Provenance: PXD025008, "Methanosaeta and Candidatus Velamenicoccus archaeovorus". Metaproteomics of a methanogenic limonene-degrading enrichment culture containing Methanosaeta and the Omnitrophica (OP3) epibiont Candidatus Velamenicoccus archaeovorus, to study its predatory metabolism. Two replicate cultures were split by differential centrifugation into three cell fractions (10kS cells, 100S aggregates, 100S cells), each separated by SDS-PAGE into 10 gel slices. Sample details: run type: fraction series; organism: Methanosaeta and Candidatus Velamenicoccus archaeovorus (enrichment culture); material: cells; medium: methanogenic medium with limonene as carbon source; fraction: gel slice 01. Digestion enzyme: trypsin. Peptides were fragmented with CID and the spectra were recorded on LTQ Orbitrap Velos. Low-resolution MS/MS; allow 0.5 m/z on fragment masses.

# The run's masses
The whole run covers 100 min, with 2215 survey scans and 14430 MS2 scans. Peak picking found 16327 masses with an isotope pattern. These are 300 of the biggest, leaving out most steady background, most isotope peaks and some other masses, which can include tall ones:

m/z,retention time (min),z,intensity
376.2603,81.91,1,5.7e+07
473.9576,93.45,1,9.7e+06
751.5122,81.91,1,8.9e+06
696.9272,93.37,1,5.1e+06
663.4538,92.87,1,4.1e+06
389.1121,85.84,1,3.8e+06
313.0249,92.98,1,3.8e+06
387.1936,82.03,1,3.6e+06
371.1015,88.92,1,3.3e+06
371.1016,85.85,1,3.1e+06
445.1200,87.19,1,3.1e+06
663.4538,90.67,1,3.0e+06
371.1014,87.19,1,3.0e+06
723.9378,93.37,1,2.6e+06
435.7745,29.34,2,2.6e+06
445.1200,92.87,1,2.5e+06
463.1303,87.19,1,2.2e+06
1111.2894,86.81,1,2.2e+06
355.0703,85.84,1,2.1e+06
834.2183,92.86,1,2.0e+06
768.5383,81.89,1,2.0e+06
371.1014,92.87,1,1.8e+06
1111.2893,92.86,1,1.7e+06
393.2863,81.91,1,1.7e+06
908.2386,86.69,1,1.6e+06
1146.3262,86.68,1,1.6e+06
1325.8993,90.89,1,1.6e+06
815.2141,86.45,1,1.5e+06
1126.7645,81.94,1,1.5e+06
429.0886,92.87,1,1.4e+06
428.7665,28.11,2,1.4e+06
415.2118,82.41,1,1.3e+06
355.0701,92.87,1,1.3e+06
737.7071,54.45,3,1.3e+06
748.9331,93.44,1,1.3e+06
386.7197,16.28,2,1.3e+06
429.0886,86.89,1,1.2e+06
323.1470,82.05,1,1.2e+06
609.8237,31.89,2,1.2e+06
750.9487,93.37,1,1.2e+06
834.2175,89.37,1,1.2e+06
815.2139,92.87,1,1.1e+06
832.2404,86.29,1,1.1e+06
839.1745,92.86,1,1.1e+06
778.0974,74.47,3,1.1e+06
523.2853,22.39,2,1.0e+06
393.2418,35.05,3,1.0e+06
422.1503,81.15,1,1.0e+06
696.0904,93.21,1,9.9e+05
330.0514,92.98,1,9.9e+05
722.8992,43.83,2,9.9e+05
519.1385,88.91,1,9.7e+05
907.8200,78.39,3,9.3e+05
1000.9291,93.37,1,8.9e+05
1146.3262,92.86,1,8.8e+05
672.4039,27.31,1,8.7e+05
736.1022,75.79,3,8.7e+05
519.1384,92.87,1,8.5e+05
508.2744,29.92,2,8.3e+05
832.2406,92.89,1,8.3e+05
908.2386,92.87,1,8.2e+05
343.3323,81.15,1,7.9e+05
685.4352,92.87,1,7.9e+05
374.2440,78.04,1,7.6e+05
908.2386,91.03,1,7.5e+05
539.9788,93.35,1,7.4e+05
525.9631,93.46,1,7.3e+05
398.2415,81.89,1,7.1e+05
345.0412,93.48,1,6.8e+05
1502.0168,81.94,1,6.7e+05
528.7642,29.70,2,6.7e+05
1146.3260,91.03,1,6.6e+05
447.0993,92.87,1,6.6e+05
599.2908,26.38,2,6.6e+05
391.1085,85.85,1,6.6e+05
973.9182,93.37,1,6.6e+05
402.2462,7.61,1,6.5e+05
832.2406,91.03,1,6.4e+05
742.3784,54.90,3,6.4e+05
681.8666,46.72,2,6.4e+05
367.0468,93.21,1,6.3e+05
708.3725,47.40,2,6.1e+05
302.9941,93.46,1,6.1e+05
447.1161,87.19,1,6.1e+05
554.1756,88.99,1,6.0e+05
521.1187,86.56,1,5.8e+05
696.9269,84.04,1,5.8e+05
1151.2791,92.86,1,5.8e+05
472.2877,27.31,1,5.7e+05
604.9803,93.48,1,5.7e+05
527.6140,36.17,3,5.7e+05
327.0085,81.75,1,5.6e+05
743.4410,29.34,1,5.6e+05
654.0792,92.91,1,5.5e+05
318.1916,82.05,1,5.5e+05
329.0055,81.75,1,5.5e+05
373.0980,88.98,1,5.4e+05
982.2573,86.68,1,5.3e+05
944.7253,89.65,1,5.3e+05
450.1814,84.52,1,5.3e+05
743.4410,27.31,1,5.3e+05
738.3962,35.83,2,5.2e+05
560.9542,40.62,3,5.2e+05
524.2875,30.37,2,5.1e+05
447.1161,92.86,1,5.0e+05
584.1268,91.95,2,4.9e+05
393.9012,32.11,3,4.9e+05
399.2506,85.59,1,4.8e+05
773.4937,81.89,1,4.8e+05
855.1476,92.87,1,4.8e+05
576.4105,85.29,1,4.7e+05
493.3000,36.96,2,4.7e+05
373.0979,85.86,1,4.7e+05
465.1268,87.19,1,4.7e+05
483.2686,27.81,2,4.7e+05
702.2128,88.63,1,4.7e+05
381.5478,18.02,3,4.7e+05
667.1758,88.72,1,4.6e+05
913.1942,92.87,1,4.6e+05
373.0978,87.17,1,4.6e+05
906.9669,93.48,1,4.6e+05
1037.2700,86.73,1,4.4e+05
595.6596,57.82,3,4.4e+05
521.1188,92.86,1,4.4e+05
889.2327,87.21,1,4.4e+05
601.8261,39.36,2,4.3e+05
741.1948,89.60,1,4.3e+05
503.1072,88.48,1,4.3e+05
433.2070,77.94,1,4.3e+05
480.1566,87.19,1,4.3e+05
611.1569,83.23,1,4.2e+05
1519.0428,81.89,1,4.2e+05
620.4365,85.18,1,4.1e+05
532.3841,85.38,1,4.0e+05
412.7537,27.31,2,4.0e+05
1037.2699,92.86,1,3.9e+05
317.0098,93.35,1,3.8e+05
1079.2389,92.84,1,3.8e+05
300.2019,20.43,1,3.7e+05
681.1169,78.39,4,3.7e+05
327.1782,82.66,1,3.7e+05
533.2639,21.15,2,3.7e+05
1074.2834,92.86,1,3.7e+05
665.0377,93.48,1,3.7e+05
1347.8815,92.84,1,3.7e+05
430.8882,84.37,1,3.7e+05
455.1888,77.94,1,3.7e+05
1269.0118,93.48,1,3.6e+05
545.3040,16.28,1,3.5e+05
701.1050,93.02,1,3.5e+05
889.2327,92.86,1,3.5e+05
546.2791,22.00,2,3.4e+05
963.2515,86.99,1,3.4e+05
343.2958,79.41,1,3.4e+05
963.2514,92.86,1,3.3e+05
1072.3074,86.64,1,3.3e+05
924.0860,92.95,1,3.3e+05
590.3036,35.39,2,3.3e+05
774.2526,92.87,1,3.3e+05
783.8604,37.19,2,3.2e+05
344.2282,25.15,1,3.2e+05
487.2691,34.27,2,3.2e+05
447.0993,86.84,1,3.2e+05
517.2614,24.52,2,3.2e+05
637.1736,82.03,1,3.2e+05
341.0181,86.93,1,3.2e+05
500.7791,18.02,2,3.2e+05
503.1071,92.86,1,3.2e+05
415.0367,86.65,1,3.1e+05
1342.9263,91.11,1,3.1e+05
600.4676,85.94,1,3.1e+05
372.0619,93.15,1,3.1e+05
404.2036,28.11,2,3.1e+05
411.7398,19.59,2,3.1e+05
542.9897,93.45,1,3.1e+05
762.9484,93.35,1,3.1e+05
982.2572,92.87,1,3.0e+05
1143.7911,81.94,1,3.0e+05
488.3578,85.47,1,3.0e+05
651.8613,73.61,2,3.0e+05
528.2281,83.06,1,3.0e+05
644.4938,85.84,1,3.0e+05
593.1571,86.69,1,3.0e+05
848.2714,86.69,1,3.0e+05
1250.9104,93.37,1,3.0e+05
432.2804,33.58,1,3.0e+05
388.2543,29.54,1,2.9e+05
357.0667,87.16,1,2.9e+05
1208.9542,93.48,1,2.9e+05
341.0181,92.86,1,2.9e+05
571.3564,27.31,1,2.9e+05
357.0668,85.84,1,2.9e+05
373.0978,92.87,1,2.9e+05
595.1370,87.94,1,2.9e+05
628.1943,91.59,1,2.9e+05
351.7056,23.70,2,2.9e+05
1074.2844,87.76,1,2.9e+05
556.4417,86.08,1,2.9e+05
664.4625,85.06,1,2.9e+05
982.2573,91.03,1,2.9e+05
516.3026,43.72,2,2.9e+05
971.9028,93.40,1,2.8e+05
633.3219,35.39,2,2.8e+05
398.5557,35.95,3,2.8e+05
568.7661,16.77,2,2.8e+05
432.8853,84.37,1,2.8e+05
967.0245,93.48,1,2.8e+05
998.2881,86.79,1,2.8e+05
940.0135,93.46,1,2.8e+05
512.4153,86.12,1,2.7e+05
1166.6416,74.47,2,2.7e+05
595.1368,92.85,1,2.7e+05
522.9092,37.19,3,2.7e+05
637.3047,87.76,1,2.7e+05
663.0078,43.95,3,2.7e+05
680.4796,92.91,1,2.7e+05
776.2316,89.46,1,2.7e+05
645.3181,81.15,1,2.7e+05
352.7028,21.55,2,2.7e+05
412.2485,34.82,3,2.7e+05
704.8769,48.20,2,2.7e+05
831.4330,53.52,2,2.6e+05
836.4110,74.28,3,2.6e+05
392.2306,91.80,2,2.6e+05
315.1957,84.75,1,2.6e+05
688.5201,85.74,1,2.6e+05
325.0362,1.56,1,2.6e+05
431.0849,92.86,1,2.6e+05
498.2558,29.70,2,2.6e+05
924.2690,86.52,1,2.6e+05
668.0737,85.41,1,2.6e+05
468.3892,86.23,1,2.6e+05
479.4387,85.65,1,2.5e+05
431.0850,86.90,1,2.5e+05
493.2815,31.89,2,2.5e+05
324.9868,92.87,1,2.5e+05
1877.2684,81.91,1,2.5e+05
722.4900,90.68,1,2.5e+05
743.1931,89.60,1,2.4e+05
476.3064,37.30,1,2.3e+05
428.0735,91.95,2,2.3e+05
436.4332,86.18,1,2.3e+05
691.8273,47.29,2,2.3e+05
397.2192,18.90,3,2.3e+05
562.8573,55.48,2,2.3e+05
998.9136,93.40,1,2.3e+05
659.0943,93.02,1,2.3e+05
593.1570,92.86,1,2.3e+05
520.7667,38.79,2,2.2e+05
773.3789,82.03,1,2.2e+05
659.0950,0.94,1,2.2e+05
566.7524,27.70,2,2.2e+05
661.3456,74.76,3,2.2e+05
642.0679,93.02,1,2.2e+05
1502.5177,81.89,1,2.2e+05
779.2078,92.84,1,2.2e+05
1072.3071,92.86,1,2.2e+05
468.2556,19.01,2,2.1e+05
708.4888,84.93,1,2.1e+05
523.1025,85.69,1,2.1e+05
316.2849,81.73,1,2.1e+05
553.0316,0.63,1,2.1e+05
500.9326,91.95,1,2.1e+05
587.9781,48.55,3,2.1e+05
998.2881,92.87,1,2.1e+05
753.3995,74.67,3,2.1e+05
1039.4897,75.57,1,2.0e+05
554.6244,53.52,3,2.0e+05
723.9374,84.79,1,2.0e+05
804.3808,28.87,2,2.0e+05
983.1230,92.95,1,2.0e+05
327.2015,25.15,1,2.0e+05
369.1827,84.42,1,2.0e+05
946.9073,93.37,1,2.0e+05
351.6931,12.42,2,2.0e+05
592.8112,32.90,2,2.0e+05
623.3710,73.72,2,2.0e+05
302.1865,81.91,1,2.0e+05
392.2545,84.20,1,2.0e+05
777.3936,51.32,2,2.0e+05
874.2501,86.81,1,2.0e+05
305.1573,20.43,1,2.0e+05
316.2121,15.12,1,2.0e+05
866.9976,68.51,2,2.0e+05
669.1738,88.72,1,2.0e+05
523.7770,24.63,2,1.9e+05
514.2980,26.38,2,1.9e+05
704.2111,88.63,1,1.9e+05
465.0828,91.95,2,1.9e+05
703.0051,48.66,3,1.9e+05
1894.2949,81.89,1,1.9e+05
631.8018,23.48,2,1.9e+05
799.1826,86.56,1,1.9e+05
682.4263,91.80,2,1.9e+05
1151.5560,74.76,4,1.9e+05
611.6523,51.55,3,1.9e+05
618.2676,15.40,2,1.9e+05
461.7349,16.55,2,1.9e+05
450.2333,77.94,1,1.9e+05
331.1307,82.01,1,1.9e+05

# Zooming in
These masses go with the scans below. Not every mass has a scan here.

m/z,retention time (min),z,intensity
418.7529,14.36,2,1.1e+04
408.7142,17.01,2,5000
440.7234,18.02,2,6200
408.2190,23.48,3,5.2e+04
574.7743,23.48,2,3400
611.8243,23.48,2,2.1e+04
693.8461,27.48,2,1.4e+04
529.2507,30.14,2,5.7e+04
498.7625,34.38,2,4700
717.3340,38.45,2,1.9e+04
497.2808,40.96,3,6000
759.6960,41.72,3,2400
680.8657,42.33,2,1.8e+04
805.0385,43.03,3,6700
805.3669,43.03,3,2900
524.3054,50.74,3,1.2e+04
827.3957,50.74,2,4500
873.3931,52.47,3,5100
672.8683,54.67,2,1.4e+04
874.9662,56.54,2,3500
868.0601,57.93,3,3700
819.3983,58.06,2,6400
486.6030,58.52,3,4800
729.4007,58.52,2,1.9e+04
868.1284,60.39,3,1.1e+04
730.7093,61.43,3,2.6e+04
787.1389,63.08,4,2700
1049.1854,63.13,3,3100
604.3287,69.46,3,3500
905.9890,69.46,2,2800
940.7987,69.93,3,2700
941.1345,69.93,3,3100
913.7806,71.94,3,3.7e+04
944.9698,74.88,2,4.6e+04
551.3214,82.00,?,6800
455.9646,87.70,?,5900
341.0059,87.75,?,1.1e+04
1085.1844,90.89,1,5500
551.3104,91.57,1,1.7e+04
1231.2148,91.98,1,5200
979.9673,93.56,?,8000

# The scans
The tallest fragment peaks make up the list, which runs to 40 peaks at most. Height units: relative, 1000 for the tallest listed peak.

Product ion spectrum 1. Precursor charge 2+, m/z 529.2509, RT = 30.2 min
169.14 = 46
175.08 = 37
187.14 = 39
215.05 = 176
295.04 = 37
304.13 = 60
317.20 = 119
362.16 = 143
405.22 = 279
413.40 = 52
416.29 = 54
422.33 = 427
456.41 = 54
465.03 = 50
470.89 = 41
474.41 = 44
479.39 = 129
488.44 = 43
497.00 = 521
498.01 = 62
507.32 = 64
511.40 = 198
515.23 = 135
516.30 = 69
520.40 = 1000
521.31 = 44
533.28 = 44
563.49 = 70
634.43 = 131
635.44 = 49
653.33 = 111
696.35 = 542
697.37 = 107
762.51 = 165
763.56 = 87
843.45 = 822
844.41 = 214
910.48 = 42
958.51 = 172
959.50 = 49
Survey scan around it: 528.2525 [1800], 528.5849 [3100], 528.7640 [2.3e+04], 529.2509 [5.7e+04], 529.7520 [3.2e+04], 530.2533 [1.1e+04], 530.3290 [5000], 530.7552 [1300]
Call: VDFYQTER
Conf.: 0.99
Ion assignments: y1 175.08, a2 187.14, b2 215.05, y2 304.13, b3 362.16, y3 405.22, y6++ 422.33, b4-H2O 507.32, y4-H2O 515.23, prec-H2O++ 520.40, y4 533.28, b5 653.33, y5 696.35, y5 13C 697.37, y6 843.45, y6 13C 844.41, y7 958.51, y7 13C 959.50

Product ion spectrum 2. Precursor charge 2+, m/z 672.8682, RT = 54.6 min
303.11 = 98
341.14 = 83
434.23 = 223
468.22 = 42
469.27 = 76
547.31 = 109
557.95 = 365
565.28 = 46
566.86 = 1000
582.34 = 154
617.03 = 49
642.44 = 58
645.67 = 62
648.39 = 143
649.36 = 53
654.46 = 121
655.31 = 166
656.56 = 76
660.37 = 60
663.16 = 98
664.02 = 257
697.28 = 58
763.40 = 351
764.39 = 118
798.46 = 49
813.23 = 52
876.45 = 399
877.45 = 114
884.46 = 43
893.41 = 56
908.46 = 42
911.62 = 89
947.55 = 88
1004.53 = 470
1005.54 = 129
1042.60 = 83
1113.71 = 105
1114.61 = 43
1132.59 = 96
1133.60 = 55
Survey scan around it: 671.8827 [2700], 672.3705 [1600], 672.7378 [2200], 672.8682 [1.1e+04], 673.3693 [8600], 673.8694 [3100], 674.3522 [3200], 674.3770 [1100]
Call: LVQGALDTLMAGR
Conf.: 0.99
Ion assignments: y3 303.11, b3 341.14, y4 434.23, b5 469.27, y5 547.31, y11-H2O++ 557.95, b6-NH3 565.28, y11++ 566.86, b6 582.34, y6 648.39, y6 13C 649.36, prec-H2O++ 664.02, b7 697.28, y7 763.40, y7 13C 764.39, b8 798.46, y8 876.45, y8 13C 877.45, b9-H2O 893.41, b9 911.62, y9 947.55, y10 1004.53, y10 13C 1005.54, b10 1042.60, b11 1113.71, y11 1132.59, y11 13C 1133.60

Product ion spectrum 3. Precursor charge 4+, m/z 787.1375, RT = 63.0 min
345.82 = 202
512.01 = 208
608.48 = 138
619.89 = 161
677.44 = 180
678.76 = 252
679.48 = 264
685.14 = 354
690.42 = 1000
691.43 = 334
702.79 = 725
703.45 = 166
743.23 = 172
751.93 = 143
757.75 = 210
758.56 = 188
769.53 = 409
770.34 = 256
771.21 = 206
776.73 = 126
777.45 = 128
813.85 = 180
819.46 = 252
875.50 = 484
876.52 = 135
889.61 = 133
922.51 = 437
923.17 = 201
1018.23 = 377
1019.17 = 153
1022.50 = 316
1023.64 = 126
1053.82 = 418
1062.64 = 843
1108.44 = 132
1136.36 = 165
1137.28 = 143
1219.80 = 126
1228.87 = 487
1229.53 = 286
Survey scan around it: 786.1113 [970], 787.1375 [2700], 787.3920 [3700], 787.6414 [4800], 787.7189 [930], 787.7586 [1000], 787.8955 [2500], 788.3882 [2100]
Call: TPAVTGEYLETADVKFDQSAFGQPIVSM[+15.9949]K
Conf.: 0.60
Ion assignments: y6++ 345.82, y9++ 512.01, y6 690.42, y6 13C 691.43, b8 819.46, y8 875.50, y8 13C 876.52, b19-H2O++ 1018.23, y9 1022.50, y9 13C 1023.64, b20-H2O++ 1053.82, b20++ 1062.64, b21++ 1136.36, b23-H2O++ 1219.80, b23++ 1228.87

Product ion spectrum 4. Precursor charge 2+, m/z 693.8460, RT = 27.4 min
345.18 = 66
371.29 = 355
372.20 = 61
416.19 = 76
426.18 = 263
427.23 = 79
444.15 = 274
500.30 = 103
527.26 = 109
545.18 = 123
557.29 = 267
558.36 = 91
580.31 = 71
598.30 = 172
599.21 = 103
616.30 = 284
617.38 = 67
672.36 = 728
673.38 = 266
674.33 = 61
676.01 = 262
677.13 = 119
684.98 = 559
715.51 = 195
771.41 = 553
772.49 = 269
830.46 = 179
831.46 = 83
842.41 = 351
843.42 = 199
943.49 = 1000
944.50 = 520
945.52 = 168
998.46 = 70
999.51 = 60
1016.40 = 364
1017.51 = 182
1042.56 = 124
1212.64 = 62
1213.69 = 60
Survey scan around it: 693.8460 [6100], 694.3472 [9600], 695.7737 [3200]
Call: AGDTVTAVDGEPVR
Conf.: 0.99
Ion assignments: b4 345.18, y3 371.29, y3 13C 372.20, a5 416.19, b5-H2O 426.18, b5 444.15, y4 500.30, b6-H2O 527.26, b6 545.18, y5 557.29, y5 13C 558.36, b7-H2O 598.30, b7 616.30, b7 13C 617.38, y6 672.36, y6 13C 673.38, prec-H2O++ 684.98, b8 715.51, y7 771.41, y7 13C 772.49, b9 830.46, b9 13C 831.46, y8 842.41, y8 13C 843.42, y9 943.49, y9 13C 944.50, b11-H2O 998.46, b11 1016.40, b11 13C 1017.51, y10 1042.56, b13 1212.64

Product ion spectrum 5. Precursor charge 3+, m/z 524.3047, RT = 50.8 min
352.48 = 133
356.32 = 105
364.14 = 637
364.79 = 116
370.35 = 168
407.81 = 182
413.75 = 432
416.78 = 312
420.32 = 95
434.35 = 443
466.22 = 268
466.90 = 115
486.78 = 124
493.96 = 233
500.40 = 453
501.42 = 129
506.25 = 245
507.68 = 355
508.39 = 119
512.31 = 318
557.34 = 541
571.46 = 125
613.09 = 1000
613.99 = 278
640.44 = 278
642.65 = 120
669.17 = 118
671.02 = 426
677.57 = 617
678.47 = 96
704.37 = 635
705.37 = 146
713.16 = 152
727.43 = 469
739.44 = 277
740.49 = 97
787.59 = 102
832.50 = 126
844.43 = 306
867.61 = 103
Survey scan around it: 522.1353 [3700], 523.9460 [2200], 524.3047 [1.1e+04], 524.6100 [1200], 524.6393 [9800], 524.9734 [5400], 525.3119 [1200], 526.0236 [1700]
Call: IKDVALVQFGPDIR
Conf.: 0.90
Ion assignments: b7++ 370.35, y7++ 416.78, b8++ 434.35, y8++ 466.22, y4 500.40, y4 13C 501.42, b9++ 507.68, y5 557.34, b6 640.44, b12++ 642.65, y6 704.37, y6 13C 705.37, b7 739.44, b7 13C 740.49, y7 832.50, b8 867.61

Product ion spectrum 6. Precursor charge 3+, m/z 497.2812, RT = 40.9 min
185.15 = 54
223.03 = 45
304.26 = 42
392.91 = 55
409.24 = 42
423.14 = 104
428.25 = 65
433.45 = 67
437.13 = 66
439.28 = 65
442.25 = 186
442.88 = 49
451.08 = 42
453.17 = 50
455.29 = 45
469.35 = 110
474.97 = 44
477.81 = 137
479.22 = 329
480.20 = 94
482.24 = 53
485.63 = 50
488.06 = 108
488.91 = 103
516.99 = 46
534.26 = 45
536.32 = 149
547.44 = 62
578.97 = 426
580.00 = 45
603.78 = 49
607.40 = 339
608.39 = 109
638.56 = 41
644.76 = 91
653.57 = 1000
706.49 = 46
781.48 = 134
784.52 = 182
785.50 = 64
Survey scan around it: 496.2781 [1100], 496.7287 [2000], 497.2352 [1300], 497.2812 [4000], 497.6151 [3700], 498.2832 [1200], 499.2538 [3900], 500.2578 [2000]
Call: ALVKEENVALFEK
Conf.: 0.99
Ion assignments: b2 185.15, y5++ 304.26, b7++ 392.91, y3 423.14, b8++ 442.25, b9++ 477.81, b10++ 534.26, y4 536.32, y10++ 603.78, y5 607.40, y5 13C 608.39, y11++ 653.57, y6 706.49, b7 784.52, b7 13C 785.50

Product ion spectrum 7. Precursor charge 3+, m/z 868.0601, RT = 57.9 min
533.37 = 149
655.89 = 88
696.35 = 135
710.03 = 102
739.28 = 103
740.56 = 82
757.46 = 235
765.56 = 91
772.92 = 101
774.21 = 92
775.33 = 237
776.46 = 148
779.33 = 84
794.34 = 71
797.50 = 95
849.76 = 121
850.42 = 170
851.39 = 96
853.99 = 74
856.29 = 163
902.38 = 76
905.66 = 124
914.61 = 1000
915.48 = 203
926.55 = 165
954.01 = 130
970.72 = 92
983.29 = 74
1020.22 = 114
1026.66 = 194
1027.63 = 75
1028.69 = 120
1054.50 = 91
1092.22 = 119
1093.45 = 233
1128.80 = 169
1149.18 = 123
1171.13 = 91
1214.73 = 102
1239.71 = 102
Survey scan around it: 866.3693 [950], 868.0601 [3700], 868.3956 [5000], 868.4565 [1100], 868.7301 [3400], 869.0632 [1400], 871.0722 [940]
Call: SSATAEDLPDASFAGQQETYLNMR
Conf.: 0.99
Ion assignments: y4 533.37, y11++ 655.89, y5 696.35, b8-H2O 757.46, y13++ 772.92, b8 775.33, b8 13C 776.46, y6 797.50, y16++ 914.61, y7 926.55, b19++ 954.01, b20-H2O++ 1026.66, y18++ 1028.69, y8 1054.50, b21++ 1092.22, y19++ 1093.45, y20++ 1128.80, b22++ 1149.18, y22++ or b23++ 1214.73, y10 1239.71

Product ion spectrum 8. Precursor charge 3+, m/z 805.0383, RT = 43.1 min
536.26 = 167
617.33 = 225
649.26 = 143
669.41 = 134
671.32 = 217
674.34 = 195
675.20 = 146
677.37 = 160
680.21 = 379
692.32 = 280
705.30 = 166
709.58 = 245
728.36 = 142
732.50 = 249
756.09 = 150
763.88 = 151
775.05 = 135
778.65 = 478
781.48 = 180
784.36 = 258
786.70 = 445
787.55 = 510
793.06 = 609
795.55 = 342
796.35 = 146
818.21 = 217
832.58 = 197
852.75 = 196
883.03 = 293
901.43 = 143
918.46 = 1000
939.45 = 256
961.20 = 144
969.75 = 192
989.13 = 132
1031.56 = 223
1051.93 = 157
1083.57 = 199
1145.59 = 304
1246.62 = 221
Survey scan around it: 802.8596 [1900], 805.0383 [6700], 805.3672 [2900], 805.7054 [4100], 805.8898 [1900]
Call: AETAYITATDDSDPALTTTGQDR
Conf.: 0.60
Ion assignments: b5 536.26, b6 649.26, y6 677.37, y7 778.65, y16++ 832.58, y17++ 883.03, y18++ 939.45

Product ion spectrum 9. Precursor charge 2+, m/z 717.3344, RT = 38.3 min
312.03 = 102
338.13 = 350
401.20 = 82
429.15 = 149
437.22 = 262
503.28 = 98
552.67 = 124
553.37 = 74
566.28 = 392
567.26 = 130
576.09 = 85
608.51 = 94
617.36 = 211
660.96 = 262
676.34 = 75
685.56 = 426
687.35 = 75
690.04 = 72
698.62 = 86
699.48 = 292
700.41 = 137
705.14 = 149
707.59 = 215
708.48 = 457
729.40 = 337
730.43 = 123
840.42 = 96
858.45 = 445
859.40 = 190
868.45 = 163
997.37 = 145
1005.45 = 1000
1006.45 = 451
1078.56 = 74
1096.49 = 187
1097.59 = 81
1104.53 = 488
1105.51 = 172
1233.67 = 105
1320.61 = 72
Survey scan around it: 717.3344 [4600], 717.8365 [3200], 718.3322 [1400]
Call: LSEVM[+15.9949]EYEVYR
Conf.: 0.99
Ion assignments: b3-H2O 312.03, y2 338.13, a4 401.20, b4 429.15, y3 437.22, y7++ 503.28, y8++ 552.67, y4 566.28, y4 13C 567.26, y9-H2O++ 608.51, y9++ 617.36, y10++ 660.96, b6-H2O 687.35, prec-H2O++ 708.48, y5 729.40, y5 13C 730.43, y6-H2O or a7 840.42, y6 858.45, y6 13C 859.40, b7 868.45, b8 997.37, y7 1005.45, y7 13C 1006.45, b9-H2O 1078.56, b9 1096.49, b9 13C 1097.59, y8 1104.53, y8 13C 1105.51, y9 1233.67, y10 1320.61

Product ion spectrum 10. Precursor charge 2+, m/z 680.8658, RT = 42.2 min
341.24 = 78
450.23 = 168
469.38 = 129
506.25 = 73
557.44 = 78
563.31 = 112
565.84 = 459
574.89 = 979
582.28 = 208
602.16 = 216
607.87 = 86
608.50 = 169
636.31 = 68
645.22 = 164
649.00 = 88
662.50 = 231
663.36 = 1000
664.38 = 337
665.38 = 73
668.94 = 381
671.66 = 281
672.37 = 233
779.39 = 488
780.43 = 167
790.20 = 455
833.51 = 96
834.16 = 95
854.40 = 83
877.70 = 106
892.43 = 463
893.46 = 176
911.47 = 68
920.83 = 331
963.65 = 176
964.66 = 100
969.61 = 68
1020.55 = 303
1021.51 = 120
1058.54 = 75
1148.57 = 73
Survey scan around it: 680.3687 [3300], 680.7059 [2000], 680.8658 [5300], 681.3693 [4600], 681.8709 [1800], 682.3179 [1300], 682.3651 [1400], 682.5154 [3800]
Against scan 2, the neutral mass is about 16.00 Da heavier. Recurring here: that scan's b3, b5, b6 and b9. Shifted by that mass: that scan's b10 to 1058.54, y4 to 450.23, y5 to 563.31, y6 to 664.38, y7 to 779.39.
Call: LVQGALDTLM[+15.9949]AGR
Conf.: 0.99
Ion assignments: b3 341.24, y4 450.23, b5 469.38, y5 563.31, y11++ 574.89, b6 582.28, y6 664.38, y6 13C 665.38, y7 779.39, y8 892.43, y8 13C 893.46, b9 911.47, y9 963.65, y9 13C 964.66, y10 1020.55, y10 13C 1021.51, b10 1058.54, y11 1148.57

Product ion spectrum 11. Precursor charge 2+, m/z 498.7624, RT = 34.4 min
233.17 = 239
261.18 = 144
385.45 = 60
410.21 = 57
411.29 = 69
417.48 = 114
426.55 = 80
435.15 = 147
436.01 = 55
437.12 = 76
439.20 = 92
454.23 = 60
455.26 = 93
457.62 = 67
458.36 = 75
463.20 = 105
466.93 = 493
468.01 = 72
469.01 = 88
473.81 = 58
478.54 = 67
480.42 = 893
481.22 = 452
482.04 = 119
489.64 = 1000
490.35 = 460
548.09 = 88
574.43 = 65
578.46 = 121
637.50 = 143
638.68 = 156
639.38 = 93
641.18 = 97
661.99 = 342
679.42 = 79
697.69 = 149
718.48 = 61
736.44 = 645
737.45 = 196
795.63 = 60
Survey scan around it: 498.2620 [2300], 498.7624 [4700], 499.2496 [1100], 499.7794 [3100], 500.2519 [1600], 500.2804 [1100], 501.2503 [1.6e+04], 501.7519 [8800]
Call: M[+15.9949]IGTGFIGGK
Conf.: 0.90
Ion assignments: a2 233.17, b2 or y3 261.18, b5-H2O 458.36, prec-H2O++ 489.64, y6 578.46, y7 679.42, y8 736.44, y8 13C 737.45

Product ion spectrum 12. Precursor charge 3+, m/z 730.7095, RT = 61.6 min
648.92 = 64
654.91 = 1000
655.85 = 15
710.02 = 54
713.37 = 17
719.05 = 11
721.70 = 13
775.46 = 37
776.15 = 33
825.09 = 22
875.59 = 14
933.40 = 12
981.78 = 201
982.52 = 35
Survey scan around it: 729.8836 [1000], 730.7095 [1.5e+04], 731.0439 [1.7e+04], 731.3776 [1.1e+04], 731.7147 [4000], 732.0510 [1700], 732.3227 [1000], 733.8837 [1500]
Call: DIPDTVAQAEGAASAASIPIHR
Conf.: 0.60
Ion assignments: y20+++ or b14-H2O++ 654.91, y17++ 825.09, y20++ 981.78

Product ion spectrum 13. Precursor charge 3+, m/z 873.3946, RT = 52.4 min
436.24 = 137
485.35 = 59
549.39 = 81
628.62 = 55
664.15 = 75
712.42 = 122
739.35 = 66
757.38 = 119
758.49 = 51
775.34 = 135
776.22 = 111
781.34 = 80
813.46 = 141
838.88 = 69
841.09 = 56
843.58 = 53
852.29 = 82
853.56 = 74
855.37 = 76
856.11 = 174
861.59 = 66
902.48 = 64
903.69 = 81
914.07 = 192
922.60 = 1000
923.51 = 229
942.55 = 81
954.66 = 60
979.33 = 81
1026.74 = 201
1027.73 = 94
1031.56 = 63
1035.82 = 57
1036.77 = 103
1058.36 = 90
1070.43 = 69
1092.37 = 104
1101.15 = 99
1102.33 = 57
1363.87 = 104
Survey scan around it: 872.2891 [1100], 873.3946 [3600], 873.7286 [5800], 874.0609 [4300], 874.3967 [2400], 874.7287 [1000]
Compared with scan 7, this peptide measures about 16.00 Da heavier. The peaks in common include that scan's b8. Shifted by that mass: scan 7's y4 to 549.39, y5 to 712.42, y6 to 813.46, y7 to 942.55, y8 to 1070.43.
Call: SSATAEDLPDASFAGQQETYLNM[+15.9949]R
Conf.: 0.99
Ion assignments: y3 436.24, y4 549.39, y10++ 628.62, y11++ 664.15, y5 712.42, b8-H2O 757.38, b8-H2O 13C 758.49, b8 775.34, y6 813.46, b17++ 838.88, b18++ 903.69, y16++ 922.60, y7 942.55, y17++ 979.33, b20-H2O++ 1026.74, y18++ 1036.77, y8 1070.43, b21++ or y19-H2O++ 1092.37, y19++ 1101.15

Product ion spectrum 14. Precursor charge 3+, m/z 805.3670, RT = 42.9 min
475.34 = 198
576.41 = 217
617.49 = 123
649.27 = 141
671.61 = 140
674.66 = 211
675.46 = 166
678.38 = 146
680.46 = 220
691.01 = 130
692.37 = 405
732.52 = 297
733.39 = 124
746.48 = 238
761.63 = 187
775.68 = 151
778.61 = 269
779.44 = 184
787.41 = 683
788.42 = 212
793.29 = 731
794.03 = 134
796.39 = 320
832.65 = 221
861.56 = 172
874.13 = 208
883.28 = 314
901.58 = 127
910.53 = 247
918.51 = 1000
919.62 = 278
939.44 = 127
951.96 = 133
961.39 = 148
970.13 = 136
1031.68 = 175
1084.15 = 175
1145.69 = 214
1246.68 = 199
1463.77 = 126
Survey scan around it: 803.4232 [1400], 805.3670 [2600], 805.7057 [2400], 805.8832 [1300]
Call: AETAYITATDDSDPALTTTGQDR at M+1
Conf.: 0.35
Other contenders: AETAYITATDDSDPALTTTGQ[+0.9840]DR (prob. 0.30)
Either deamidation, or the instrument picked a heavier isotope.
Ion assignments for the first candidate: y4 475.34, y5 576.41, b6 649.27, b7-H2O 732.52, b7-H2O 13C 733.39, y14++ 746.48, y7 778.61, y15++ 796.39, y16++ 832.65, y17-H2O++ 874.13, y17++ 883.28, b18-H2O++ 910.53, y18++ 939.44, b19++ 970.13

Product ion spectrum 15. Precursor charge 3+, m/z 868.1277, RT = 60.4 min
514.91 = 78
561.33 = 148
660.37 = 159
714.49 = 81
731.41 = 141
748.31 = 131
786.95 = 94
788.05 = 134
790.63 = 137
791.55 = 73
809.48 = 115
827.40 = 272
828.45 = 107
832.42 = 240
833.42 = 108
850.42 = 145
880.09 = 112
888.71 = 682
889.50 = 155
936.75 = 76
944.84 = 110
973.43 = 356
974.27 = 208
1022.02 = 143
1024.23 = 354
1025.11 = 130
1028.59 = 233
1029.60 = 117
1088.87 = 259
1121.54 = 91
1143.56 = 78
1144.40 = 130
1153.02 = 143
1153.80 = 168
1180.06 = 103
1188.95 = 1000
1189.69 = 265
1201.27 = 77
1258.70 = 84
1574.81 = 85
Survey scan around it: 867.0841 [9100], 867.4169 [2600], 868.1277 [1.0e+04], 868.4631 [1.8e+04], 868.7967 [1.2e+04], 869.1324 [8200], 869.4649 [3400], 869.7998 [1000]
Call: LIAEETGLPVHIADDPVTAVAQGTGK
Conf.: 0.99
Ion assignments: y11++ 514.91, y6 561.33, y7 660.37, y8 731.41, b15++ 788.05, y16++ 790.63, b8-H2O 809.48, b8 or b16-H2O++ 827.40, y9 832.42, y9 13C 833.42, y18++ 888.71, y19++ 944.84, y20++ 973.43, b20++ 1022.02, y21++ 1024.23, y11 1028.59, y11 13C 1029.60, y22++ 1088.87, b22++ 1121.54, y12 1143.56, y23++ 1153.02, y24-NH3++ or y24-H2O++ 1180.06, y24++ 1188.95, y13 1258.70, b15 1574.81

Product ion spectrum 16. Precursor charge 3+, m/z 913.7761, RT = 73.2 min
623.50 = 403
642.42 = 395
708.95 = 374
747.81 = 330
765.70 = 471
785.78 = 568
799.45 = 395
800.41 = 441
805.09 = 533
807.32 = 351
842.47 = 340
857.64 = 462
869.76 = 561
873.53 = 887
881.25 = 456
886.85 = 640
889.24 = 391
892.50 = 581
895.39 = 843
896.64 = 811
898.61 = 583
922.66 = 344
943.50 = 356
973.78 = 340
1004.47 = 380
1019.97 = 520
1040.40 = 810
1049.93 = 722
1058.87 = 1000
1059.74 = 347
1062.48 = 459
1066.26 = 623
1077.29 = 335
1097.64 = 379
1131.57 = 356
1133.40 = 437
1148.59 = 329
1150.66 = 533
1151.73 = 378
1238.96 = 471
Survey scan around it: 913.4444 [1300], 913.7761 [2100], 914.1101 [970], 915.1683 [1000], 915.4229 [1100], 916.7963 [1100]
Call: NWNQVGSSNSN[+0.9840]ATDIDLDLAYVTLK
Conf.: 0.25
Other contenders: NWNQVGSSN[+0.9840]SNATDIDLDLAYVTLK (prob. 0.20); N[+0.9840]WNQVGSSNSNATDIDLDLAYVTLK (prob. 0.10); NWN[+0.9840]QVGSSNSNATDIDLDLAYVTLK (prob. 0.10)
Too few site-determining ions to place the modification firmly.
Ion assignments for the first candidate: y5 623.50, b5 642.42, b8 873.53, y8 922.66, y20++ 1049.93, y10 1150.66, y10 13C 1151.73

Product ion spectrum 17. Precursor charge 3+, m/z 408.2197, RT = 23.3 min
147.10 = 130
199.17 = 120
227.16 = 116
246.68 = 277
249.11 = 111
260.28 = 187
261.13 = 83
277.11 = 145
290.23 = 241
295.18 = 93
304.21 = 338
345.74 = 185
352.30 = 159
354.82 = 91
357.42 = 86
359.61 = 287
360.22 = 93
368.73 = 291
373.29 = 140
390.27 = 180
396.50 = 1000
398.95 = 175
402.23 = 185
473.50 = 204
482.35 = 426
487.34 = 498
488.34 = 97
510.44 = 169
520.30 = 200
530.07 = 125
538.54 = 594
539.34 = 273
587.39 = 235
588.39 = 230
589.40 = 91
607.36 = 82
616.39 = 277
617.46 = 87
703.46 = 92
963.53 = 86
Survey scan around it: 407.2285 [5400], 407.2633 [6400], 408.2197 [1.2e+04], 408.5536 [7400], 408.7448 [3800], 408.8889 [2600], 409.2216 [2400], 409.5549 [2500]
Call: AREYSENLIK
Conf.: 0.99
Ion assignments: y1 147.10, y2 260.28, b5-H2O++ 295.18, b5++ 304.21, y6++ 352.30, b6++ 368.73, y3 373.29, prec-H2O+++ 402.23, b8++ 482.35, y4 487.34, y4 13C 488.34, b4 520.30, b9++ 538.54, b5 607.36, y5 616.39, y5 13C 617.46, y6 703.46, b8 963.53

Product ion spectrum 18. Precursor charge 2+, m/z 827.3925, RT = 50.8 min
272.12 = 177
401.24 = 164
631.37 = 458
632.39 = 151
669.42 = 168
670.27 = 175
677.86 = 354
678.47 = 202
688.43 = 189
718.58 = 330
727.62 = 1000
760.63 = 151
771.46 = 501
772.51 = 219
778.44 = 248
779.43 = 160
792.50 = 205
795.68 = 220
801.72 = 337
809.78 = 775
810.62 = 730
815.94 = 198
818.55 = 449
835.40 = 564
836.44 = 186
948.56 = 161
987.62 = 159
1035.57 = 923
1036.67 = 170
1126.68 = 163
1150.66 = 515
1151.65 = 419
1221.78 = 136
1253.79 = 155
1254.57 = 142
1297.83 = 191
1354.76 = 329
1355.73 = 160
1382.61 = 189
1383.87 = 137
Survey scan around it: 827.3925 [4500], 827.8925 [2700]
Call: LSVGFDSLGM[+15.9949]TEEPR
Conf.: 0.99
Ion assignments: y2 272.12, y3 401.24, y5 631.37, y5 13C 632.39, y12++ 677.86, b7-H2O 688.43, y13++ 727.62, y6 778.44, y6 13C 779.43, prec-H2O++ 818.55, y7 835.40, y7 13C 836.44, y8 948.56, y9 1035.57, y9 13C 1036.67, y10 1150.66, y10 13C 1151.65, b12 1253.79, y11 1297.83, y12 1354.76, y12 13C 1355.73, b13 1382.61

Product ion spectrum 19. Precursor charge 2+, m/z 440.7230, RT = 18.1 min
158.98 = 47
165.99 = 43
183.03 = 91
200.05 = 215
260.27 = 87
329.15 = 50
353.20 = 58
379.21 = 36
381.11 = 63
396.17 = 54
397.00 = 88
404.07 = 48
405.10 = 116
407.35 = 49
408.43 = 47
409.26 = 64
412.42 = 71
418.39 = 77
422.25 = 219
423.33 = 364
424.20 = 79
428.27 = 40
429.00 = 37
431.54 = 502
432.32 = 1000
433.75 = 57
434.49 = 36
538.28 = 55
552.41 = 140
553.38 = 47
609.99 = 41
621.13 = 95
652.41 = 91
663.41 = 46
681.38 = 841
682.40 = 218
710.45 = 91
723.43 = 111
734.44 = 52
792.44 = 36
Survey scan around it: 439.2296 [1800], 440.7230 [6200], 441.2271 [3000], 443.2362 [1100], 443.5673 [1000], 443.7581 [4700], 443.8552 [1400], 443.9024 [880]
Call: AQEYEIK
Conf.: 0.85
Ion assignments: b2-NH3 183.03, b2 200.05, y2 260.27, b3 329.15, y6++ 405.10, prec-H2O++ 431.54, y4 552.41, y4 13C 553.38, b5 621.13, y5-H2O 663.41, y5 681.38, y5 13C 682.40, b6 734.44, y6-NH3 792.44

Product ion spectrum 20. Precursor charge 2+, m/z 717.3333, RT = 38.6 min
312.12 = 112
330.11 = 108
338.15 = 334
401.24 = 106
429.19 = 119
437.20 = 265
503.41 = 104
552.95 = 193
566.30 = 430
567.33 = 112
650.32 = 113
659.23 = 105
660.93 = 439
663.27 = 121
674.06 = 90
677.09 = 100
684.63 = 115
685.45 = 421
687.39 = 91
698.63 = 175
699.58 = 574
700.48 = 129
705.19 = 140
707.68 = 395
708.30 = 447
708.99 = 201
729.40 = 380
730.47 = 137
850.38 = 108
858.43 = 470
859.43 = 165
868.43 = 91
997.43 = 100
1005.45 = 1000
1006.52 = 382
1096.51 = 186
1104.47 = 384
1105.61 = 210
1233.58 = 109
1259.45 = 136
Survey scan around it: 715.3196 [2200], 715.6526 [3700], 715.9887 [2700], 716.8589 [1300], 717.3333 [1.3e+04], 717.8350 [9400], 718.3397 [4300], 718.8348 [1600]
Same precursor as scan 9 and at about the same time. Recurring here: that scan's y5, y6, y7, y7++, y8, y8++, y9 and y10++.
Call: LSEVM[+15.9949]EYEVYR
Conf.: 0.99
Ion assignments: b3-H2O 312.12, b3 330.11, y2 338.15, a4 401.24, b4 429.19, y3 437.20, y7++ 503.41, y8++ 552.95, y4 566.30, y4 13C 567.33, y10++ 660.93, b6-H2O 687.39, b6 705.19, prec-H2O++ 708.30, y5 729.40, y5 13C 730.47, b7-H2O 850.38, y6 858.43, y6 13C 859.43, b7 868.43, b8 997.43, y7 1005.45, y7 13C 1006.52, b9 1096.51, y8 1104.47, y8 13C 1105.61, y9 1233.58, b10 1259.45

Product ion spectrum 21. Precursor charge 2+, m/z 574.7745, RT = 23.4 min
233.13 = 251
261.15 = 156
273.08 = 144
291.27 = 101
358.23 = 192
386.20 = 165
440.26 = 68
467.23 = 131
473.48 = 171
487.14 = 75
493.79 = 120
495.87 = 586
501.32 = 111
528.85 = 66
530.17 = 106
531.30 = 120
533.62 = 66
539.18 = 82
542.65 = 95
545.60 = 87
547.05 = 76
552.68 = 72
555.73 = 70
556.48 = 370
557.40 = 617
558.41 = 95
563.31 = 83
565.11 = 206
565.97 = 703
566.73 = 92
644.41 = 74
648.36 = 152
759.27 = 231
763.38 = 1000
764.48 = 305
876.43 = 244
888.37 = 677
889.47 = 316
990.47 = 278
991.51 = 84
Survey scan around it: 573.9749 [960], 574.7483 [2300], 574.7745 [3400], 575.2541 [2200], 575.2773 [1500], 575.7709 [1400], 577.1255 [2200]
Call: SANIDEDIGSK
Conf.: 0.99
Ion assignments: b3 273.08, y3 291.27, a4 358.23, b4 386.20, y9++ 495.87, b5 or y5-H2O 501.32, y10++ 531.30, prec-H2O++ 565.97, y6 648.36, y7 763.38, y7 13C 764.48, y8 876.43, y9 990.47, y9 13C 991.51

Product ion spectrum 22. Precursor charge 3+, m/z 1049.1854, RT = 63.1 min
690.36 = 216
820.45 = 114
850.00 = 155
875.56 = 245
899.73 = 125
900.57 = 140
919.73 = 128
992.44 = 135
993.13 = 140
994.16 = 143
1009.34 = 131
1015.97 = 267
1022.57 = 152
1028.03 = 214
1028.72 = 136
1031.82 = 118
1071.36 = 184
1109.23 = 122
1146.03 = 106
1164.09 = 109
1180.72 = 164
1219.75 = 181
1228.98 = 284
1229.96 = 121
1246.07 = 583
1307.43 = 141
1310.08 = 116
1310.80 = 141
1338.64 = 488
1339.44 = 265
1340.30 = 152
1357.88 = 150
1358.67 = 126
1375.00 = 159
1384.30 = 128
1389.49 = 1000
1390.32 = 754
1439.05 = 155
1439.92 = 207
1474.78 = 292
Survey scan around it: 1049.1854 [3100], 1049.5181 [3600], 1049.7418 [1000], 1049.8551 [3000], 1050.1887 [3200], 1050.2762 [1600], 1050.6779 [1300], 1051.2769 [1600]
Call: TPAVTGEYLETADVKFDQSAFGQPIVSM[+15.9949]K
Conf.: 0.99
Ion assignments: y6 690.36, y15++ 850.00, y8 875.56, y16++ 899.73, b17++ 919.73, y18++ 992.44, y9 1022.57, y21++ 1164.09, y11 1180.72, b23-H2O++ 1219.75, b23++ 1228.98, y22++ 1246.07, y23++ 1310.08, y24++ 1338.64, y25++ 1389.49, y26++ 1439.05

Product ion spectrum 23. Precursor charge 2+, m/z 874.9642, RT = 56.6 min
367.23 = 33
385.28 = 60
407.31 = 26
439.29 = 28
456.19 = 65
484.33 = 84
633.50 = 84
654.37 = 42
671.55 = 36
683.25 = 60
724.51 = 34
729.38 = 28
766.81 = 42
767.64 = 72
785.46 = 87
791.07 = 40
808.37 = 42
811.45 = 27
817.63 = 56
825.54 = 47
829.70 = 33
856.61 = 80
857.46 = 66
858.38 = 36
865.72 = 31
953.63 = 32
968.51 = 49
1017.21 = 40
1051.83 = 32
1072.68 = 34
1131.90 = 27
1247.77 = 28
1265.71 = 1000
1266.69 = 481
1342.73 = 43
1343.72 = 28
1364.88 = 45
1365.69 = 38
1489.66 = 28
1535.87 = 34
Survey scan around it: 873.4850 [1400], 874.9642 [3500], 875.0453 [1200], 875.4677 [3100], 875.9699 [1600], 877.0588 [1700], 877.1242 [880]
Call: VGVEVPNTQTSMVFLK
Conf.: 0.90
Ion assignments: b4-H2O 367.23, b4 385.28, y3 407.31, b5 484.33, y11++ 633.50, y6 724.51, y7 825.54, y8 953.63, y11-H2O 1247.77, y11 1265.71, y11 13C 1266.69, b13 1342.73, b13 13C 1343.72, y12 1364.88, y12 13C 1365.69, b14 1489.66

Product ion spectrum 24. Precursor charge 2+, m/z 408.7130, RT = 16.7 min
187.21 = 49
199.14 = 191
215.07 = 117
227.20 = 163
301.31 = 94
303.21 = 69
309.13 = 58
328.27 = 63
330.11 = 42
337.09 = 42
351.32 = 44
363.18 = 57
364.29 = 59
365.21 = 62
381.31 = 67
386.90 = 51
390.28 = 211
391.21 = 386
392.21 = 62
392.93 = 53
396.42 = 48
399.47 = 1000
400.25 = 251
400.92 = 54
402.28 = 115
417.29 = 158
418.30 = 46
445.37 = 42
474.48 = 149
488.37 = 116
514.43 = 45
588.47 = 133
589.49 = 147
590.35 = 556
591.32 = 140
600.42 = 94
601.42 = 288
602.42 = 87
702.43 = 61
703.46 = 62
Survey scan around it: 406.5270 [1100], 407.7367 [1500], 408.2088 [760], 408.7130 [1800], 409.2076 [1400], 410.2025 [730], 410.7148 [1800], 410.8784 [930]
Call: LIGDDQR
Conf.: 0.45
Ion assignments: a2 199.14, b2 227.20, y2 303.21, b4-H2O 381.31, y3 418.30, b5 514.43, y5 590.35, y5 13C 591.32, y6 703.46

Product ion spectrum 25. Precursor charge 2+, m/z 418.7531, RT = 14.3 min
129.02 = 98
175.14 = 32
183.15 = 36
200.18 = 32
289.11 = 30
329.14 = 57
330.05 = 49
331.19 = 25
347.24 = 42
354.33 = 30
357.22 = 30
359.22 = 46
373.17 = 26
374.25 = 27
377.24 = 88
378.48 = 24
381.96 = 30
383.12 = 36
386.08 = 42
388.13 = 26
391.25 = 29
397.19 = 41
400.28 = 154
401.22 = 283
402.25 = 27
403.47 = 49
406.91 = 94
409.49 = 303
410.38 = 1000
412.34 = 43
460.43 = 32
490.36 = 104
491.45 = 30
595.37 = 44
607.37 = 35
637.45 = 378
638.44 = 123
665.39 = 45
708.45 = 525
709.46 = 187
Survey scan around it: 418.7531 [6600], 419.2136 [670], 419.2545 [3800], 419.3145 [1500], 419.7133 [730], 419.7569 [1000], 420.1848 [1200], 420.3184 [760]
Call: KAFLTTR
Conf.: 0.99
Ion assignments: y1 175.14, b2-NH3 183.15, b2 200.18, b3-H2O 329.14, b3 347.24, y3-H2O 359.22, y3 377.24, prec-H2O++ 409.49, b4 460.43, y4 490.36, y4 13C 491.45, y5 637.45, y5 13C 638.44, y6 708.45, y6 13C 709.46

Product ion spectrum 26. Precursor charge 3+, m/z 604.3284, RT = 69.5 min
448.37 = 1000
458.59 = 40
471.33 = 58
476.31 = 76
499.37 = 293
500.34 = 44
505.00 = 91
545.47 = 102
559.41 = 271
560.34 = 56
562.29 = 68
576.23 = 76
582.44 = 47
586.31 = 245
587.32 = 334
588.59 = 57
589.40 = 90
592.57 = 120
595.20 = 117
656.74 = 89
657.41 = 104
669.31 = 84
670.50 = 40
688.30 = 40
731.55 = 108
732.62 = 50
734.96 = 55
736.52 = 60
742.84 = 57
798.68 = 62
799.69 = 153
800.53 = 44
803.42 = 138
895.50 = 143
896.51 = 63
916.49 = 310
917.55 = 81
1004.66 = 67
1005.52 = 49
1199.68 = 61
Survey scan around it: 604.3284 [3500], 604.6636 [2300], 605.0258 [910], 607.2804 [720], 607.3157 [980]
Call: NVEFVVDIPEGLPQVR
Conf.: 0.99
Ion assignments: y8++ 448.37, y4 499.37, y4 13C 500.34, y9++ 505.00, y10++ 562.29, b5 589.40, b12++ 656.74, y6 669.31, y6 13C 670.50, b6 688.30, y13++ 734.96, y14++ 799.69, b7 803.42, y8 895.50, y8 13C 896.51, b8 916.49, b8 13C 917.55, b11 1199.68

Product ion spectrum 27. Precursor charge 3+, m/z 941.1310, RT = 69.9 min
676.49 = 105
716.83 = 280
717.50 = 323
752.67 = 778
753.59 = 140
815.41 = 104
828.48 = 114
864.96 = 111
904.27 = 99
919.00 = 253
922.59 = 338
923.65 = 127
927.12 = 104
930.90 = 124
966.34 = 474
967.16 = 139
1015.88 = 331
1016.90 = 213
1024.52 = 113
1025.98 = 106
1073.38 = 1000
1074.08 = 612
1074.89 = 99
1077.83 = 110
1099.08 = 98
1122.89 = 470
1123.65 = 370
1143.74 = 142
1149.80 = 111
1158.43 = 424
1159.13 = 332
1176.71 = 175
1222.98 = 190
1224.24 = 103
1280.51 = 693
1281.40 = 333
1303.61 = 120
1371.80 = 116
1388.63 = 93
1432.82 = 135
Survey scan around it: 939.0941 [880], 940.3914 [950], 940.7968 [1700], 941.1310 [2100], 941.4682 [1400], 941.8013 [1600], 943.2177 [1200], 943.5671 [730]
Call: NM[+15.9949]DEAVDVSNLIAPEHLEILTNNPR at M+1
Conf.: 0.45
Other contenders: NM[+15.9949]DEAVDVSNLIAPEHLEILTN[+0.9840]NPR (prob. 0.20); NM[+15.9949]DEAVDVSNLIAPEHLEILTNN[+0.9840]PR (prob. 0.15); NM[+15.9949]DEAVDVSN[+0.9840]LIAPEHLEILTNNPR (prob. 0.05)
Ion assignments for the first candidate: y12++ 716.83, y13++ 752.67, y16++ 922.59, y17++ 966.34, y18++ 1015.88, y19++ or b10-H2O 1073.38, y20++ 1122.89, y21++ 1158.43, y22++ 1222.98, y23++ 1280.51, b13 1388.63, y12 1432.82

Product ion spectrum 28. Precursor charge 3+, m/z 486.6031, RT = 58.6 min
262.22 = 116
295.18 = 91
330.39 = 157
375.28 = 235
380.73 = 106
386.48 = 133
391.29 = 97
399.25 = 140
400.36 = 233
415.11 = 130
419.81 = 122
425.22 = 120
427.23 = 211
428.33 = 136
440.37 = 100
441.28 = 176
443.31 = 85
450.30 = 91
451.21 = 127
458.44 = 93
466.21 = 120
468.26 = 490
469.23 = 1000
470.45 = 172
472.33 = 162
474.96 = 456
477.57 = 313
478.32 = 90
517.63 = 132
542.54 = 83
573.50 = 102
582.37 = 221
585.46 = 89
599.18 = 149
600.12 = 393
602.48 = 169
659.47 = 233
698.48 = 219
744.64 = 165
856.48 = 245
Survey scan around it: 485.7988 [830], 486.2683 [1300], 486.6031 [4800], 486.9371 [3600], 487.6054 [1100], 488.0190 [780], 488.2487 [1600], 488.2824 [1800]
Call: LQDLDLTGLNISR
Conf.: 0.99
Ion assignments: y2 262.22, y6++ 330.39, y3 375.28, y7++ 380.73, b7-H2O++ 391.29, b7++ 400.36, b8-H2O++ 419.81, y4-NH3 472.33, b10++ or y10-H2O++ 542.54, b5 or y5-NH3 585.46, b11++ 599.18, y11-H2O++ 600.12, y5 602.48, y6 659.47, b6 698.48, b8 856.48

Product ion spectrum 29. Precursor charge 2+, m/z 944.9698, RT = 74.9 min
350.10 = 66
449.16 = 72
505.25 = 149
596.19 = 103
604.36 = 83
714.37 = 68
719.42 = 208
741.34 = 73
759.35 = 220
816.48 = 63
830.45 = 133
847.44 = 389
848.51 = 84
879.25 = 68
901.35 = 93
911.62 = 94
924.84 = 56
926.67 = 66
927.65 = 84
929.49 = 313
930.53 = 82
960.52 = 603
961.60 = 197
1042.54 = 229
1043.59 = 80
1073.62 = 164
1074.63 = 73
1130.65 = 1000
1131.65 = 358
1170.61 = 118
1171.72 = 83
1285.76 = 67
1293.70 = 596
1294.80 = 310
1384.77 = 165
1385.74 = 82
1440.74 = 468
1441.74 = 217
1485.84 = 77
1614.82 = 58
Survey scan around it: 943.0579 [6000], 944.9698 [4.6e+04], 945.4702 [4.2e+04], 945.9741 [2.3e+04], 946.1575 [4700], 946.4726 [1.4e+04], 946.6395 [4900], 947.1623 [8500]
Call: YGEVFYGIIQDVTEQK
Conf.: 0.99
Ion assignments: b3 350.10, b4 449.16, y4 505.25, b5 596.19, y5 604.36, y6 719.42, b6-H2O 741.34, b6 759.35, b7 816.48, y7-NH3 830.45, y7 847.44, y7 13C 848.51, b8 929.49, b8 13C 930.53, y8 960.52, y8 13C 961.60, b9 1042.54, b9 13C 1043.59, y9 1073.62, y9 13C 1074.63, y10 1130.65, y10 13C 1131.65, b10 1170.61, b10 13C 1171.72, b11 1285.76, y11 1293.70, y11 13C 1294.80, b12 1384.77, b12 13C 1385.74, y12 1440.74, y12 13C 1441.74, b13 1485.84, b14 1614.82

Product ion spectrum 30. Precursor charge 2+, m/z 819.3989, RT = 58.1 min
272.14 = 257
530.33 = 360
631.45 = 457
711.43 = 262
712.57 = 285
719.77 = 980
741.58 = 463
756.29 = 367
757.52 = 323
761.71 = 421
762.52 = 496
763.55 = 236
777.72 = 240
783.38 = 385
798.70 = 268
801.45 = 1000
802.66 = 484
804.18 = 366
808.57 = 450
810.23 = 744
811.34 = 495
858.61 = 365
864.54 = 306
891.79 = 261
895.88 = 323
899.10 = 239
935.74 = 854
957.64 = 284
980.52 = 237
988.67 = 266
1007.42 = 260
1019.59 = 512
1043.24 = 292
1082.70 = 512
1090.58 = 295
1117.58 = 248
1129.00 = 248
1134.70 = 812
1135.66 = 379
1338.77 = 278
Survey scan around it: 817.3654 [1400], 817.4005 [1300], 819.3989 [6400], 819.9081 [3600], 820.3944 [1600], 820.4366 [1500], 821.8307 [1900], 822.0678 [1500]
Compared with scan 18, this peptide measures about 15.99 Da lighter. Shared peaks include scan 18's y5. Moved by the same mass, divided by the ion's charge: scan 18's y6 to 762.52, y9 to 1019.59, y10 to 1134.70, y12 to 1338.77, y13++ to 719.77.
Call: LSVGFDSLGMTEEPR
Conf.: 0.98
Ion assignments: y2 or a3 272.14, y4 530.33, y5 631.45, y13++ 719.77, y6 762.52, y6 13C 763.55, prec-H2O++ 810.23, y9 1019.59, b11-H2O 1090.58, y10-NH3 1117.58, y10 1134.70, y10 13C 1135.66, y12 1338.77

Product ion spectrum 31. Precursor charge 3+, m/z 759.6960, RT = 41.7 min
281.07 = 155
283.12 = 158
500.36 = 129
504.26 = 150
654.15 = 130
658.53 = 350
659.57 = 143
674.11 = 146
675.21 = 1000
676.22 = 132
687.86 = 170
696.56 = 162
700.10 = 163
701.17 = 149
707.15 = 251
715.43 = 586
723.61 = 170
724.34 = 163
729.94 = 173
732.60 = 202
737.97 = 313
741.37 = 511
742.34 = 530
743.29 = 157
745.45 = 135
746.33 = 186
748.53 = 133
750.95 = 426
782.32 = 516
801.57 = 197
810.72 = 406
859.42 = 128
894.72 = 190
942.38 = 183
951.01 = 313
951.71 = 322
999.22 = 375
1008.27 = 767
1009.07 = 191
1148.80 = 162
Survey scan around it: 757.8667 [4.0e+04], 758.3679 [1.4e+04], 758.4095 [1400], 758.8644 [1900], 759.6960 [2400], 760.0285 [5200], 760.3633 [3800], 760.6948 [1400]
Call: AAVTGDTVGDPYKDTAGPAINPM[+15.9949]
Conf.: 0.75
Ion assignments: y6 658.53, y6 13C 659.57, y7 or b8 715.43, b15++ 746.33, y15++ or b16++ 782.32, b17-H2O++ 801.57, b17++ 810.72, b19++ 894.72, b20++ 951.01, b21-H2O++ 999.22, b21++ 1008.27

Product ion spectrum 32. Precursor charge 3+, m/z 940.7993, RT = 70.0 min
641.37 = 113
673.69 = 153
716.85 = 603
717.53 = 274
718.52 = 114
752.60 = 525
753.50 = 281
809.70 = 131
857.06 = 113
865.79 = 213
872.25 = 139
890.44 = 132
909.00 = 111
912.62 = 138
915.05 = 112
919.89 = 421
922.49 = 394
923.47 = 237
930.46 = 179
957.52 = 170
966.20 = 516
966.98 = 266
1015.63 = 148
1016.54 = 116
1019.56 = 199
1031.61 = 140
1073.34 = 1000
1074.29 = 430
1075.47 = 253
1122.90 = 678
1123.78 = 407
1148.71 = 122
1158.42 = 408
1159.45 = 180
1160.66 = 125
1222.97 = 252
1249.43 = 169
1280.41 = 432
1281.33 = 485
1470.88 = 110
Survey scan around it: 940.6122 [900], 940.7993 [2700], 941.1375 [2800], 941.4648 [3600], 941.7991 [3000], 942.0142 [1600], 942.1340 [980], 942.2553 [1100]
Call: NM[+15.9949]DEAVDVSNLIAPEHLEILTNNPR
Conf.: 0.99
Ion assignments: y12++ 716.85, y13++ 752.60, y15++ 865.79, b8-H2O 872.25, b8 890.44, y16++ 922.49, y17++ 966.20, y18++ 1015.63, y19++ 1073.34, y20++ 1122.90, y21++ 1158.42, y22++ 1222.97, y23++ 1280.41

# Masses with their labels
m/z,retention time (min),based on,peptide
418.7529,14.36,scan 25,KAFLTTR
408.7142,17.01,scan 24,LIGDDQR (only a guess)
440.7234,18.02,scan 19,AQEYEIK
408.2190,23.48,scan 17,AREYSENLIK
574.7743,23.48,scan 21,SANIDEDIGSK
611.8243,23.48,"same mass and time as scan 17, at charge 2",AREYSENLIK
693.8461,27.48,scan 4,AGDTVTAVDGEPVR
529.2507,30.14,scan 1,VDFYQTER
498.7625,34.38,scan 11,M[+15.9949]IGTGFIGGK
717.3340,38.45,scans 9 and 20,LSEVM[+15.9949]EYEVYR
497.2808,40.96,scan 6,ALVKEENVALFEK
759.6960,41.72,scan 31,AAVTGDTVGDPYKDTAGPAINPM[+15.9949] (uncertain)
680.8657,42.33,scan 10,LVQGALDTLM[+15.9949]AGR
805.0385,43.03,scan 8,AETAYITATDDSDPALTTTGQDR (uncertain)
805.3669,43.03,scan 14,AETAYITATDDSDPALTTTGQDR at M+1 (only a guess)
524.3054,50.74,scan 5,IKDVALVQFGPDIR
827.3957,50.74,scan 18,LSVGFDSLGM[+15.9949]TEEPR
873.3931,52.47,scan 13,SSATAEDLPDASFAGQQETYLNM[+15.9949]R
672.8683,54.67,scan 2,LVQGALDTLMAGR
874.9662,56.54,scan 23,VGVEVPNTQTSMVFLK
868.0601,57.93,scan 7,SSATAEDLPDASFAGQQETYLNMR
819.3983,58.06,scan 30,LSVGFDSLGMTEEPR
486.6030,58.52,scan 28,LQDLDLTGLNISR
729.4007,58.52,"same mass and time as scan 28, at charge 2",LQDLDLTGLNISR
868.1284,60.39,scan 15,LIAEETGLPVHIADDPVTAVAQGTGK
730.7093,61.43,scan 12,DIPDTVAQAEGAASAASIPIHR (uncertain)
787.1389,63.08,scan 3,TPAVTGEYLETADVKFDQSAFGQPIVSM[+15.9949]K (uncertain)
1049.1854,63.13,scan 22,TPAVTGEYLETADVKFDQSAFGQPIVSM[+15.9949]K
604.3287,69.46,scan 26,NVEFVVDIPEGLPQVR
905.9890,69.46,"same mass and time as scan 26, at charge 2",NVEFVVDIPEGLPQVR
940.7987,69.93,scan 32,NM[+15.9949]DEAVDVSNLIAPEHLEILTNNPR
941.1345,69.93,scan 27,NM[+15.9949]DEAVDVSNLIAPEHLEILTNNPR at M+1 (modification uncertain)
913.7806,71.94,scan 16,NWNQVGSSNSN[+0.9840]ATDIDLDLAYVTLK (only a guess)
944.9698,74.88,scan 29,YGEVFYGIIQDVTEQK
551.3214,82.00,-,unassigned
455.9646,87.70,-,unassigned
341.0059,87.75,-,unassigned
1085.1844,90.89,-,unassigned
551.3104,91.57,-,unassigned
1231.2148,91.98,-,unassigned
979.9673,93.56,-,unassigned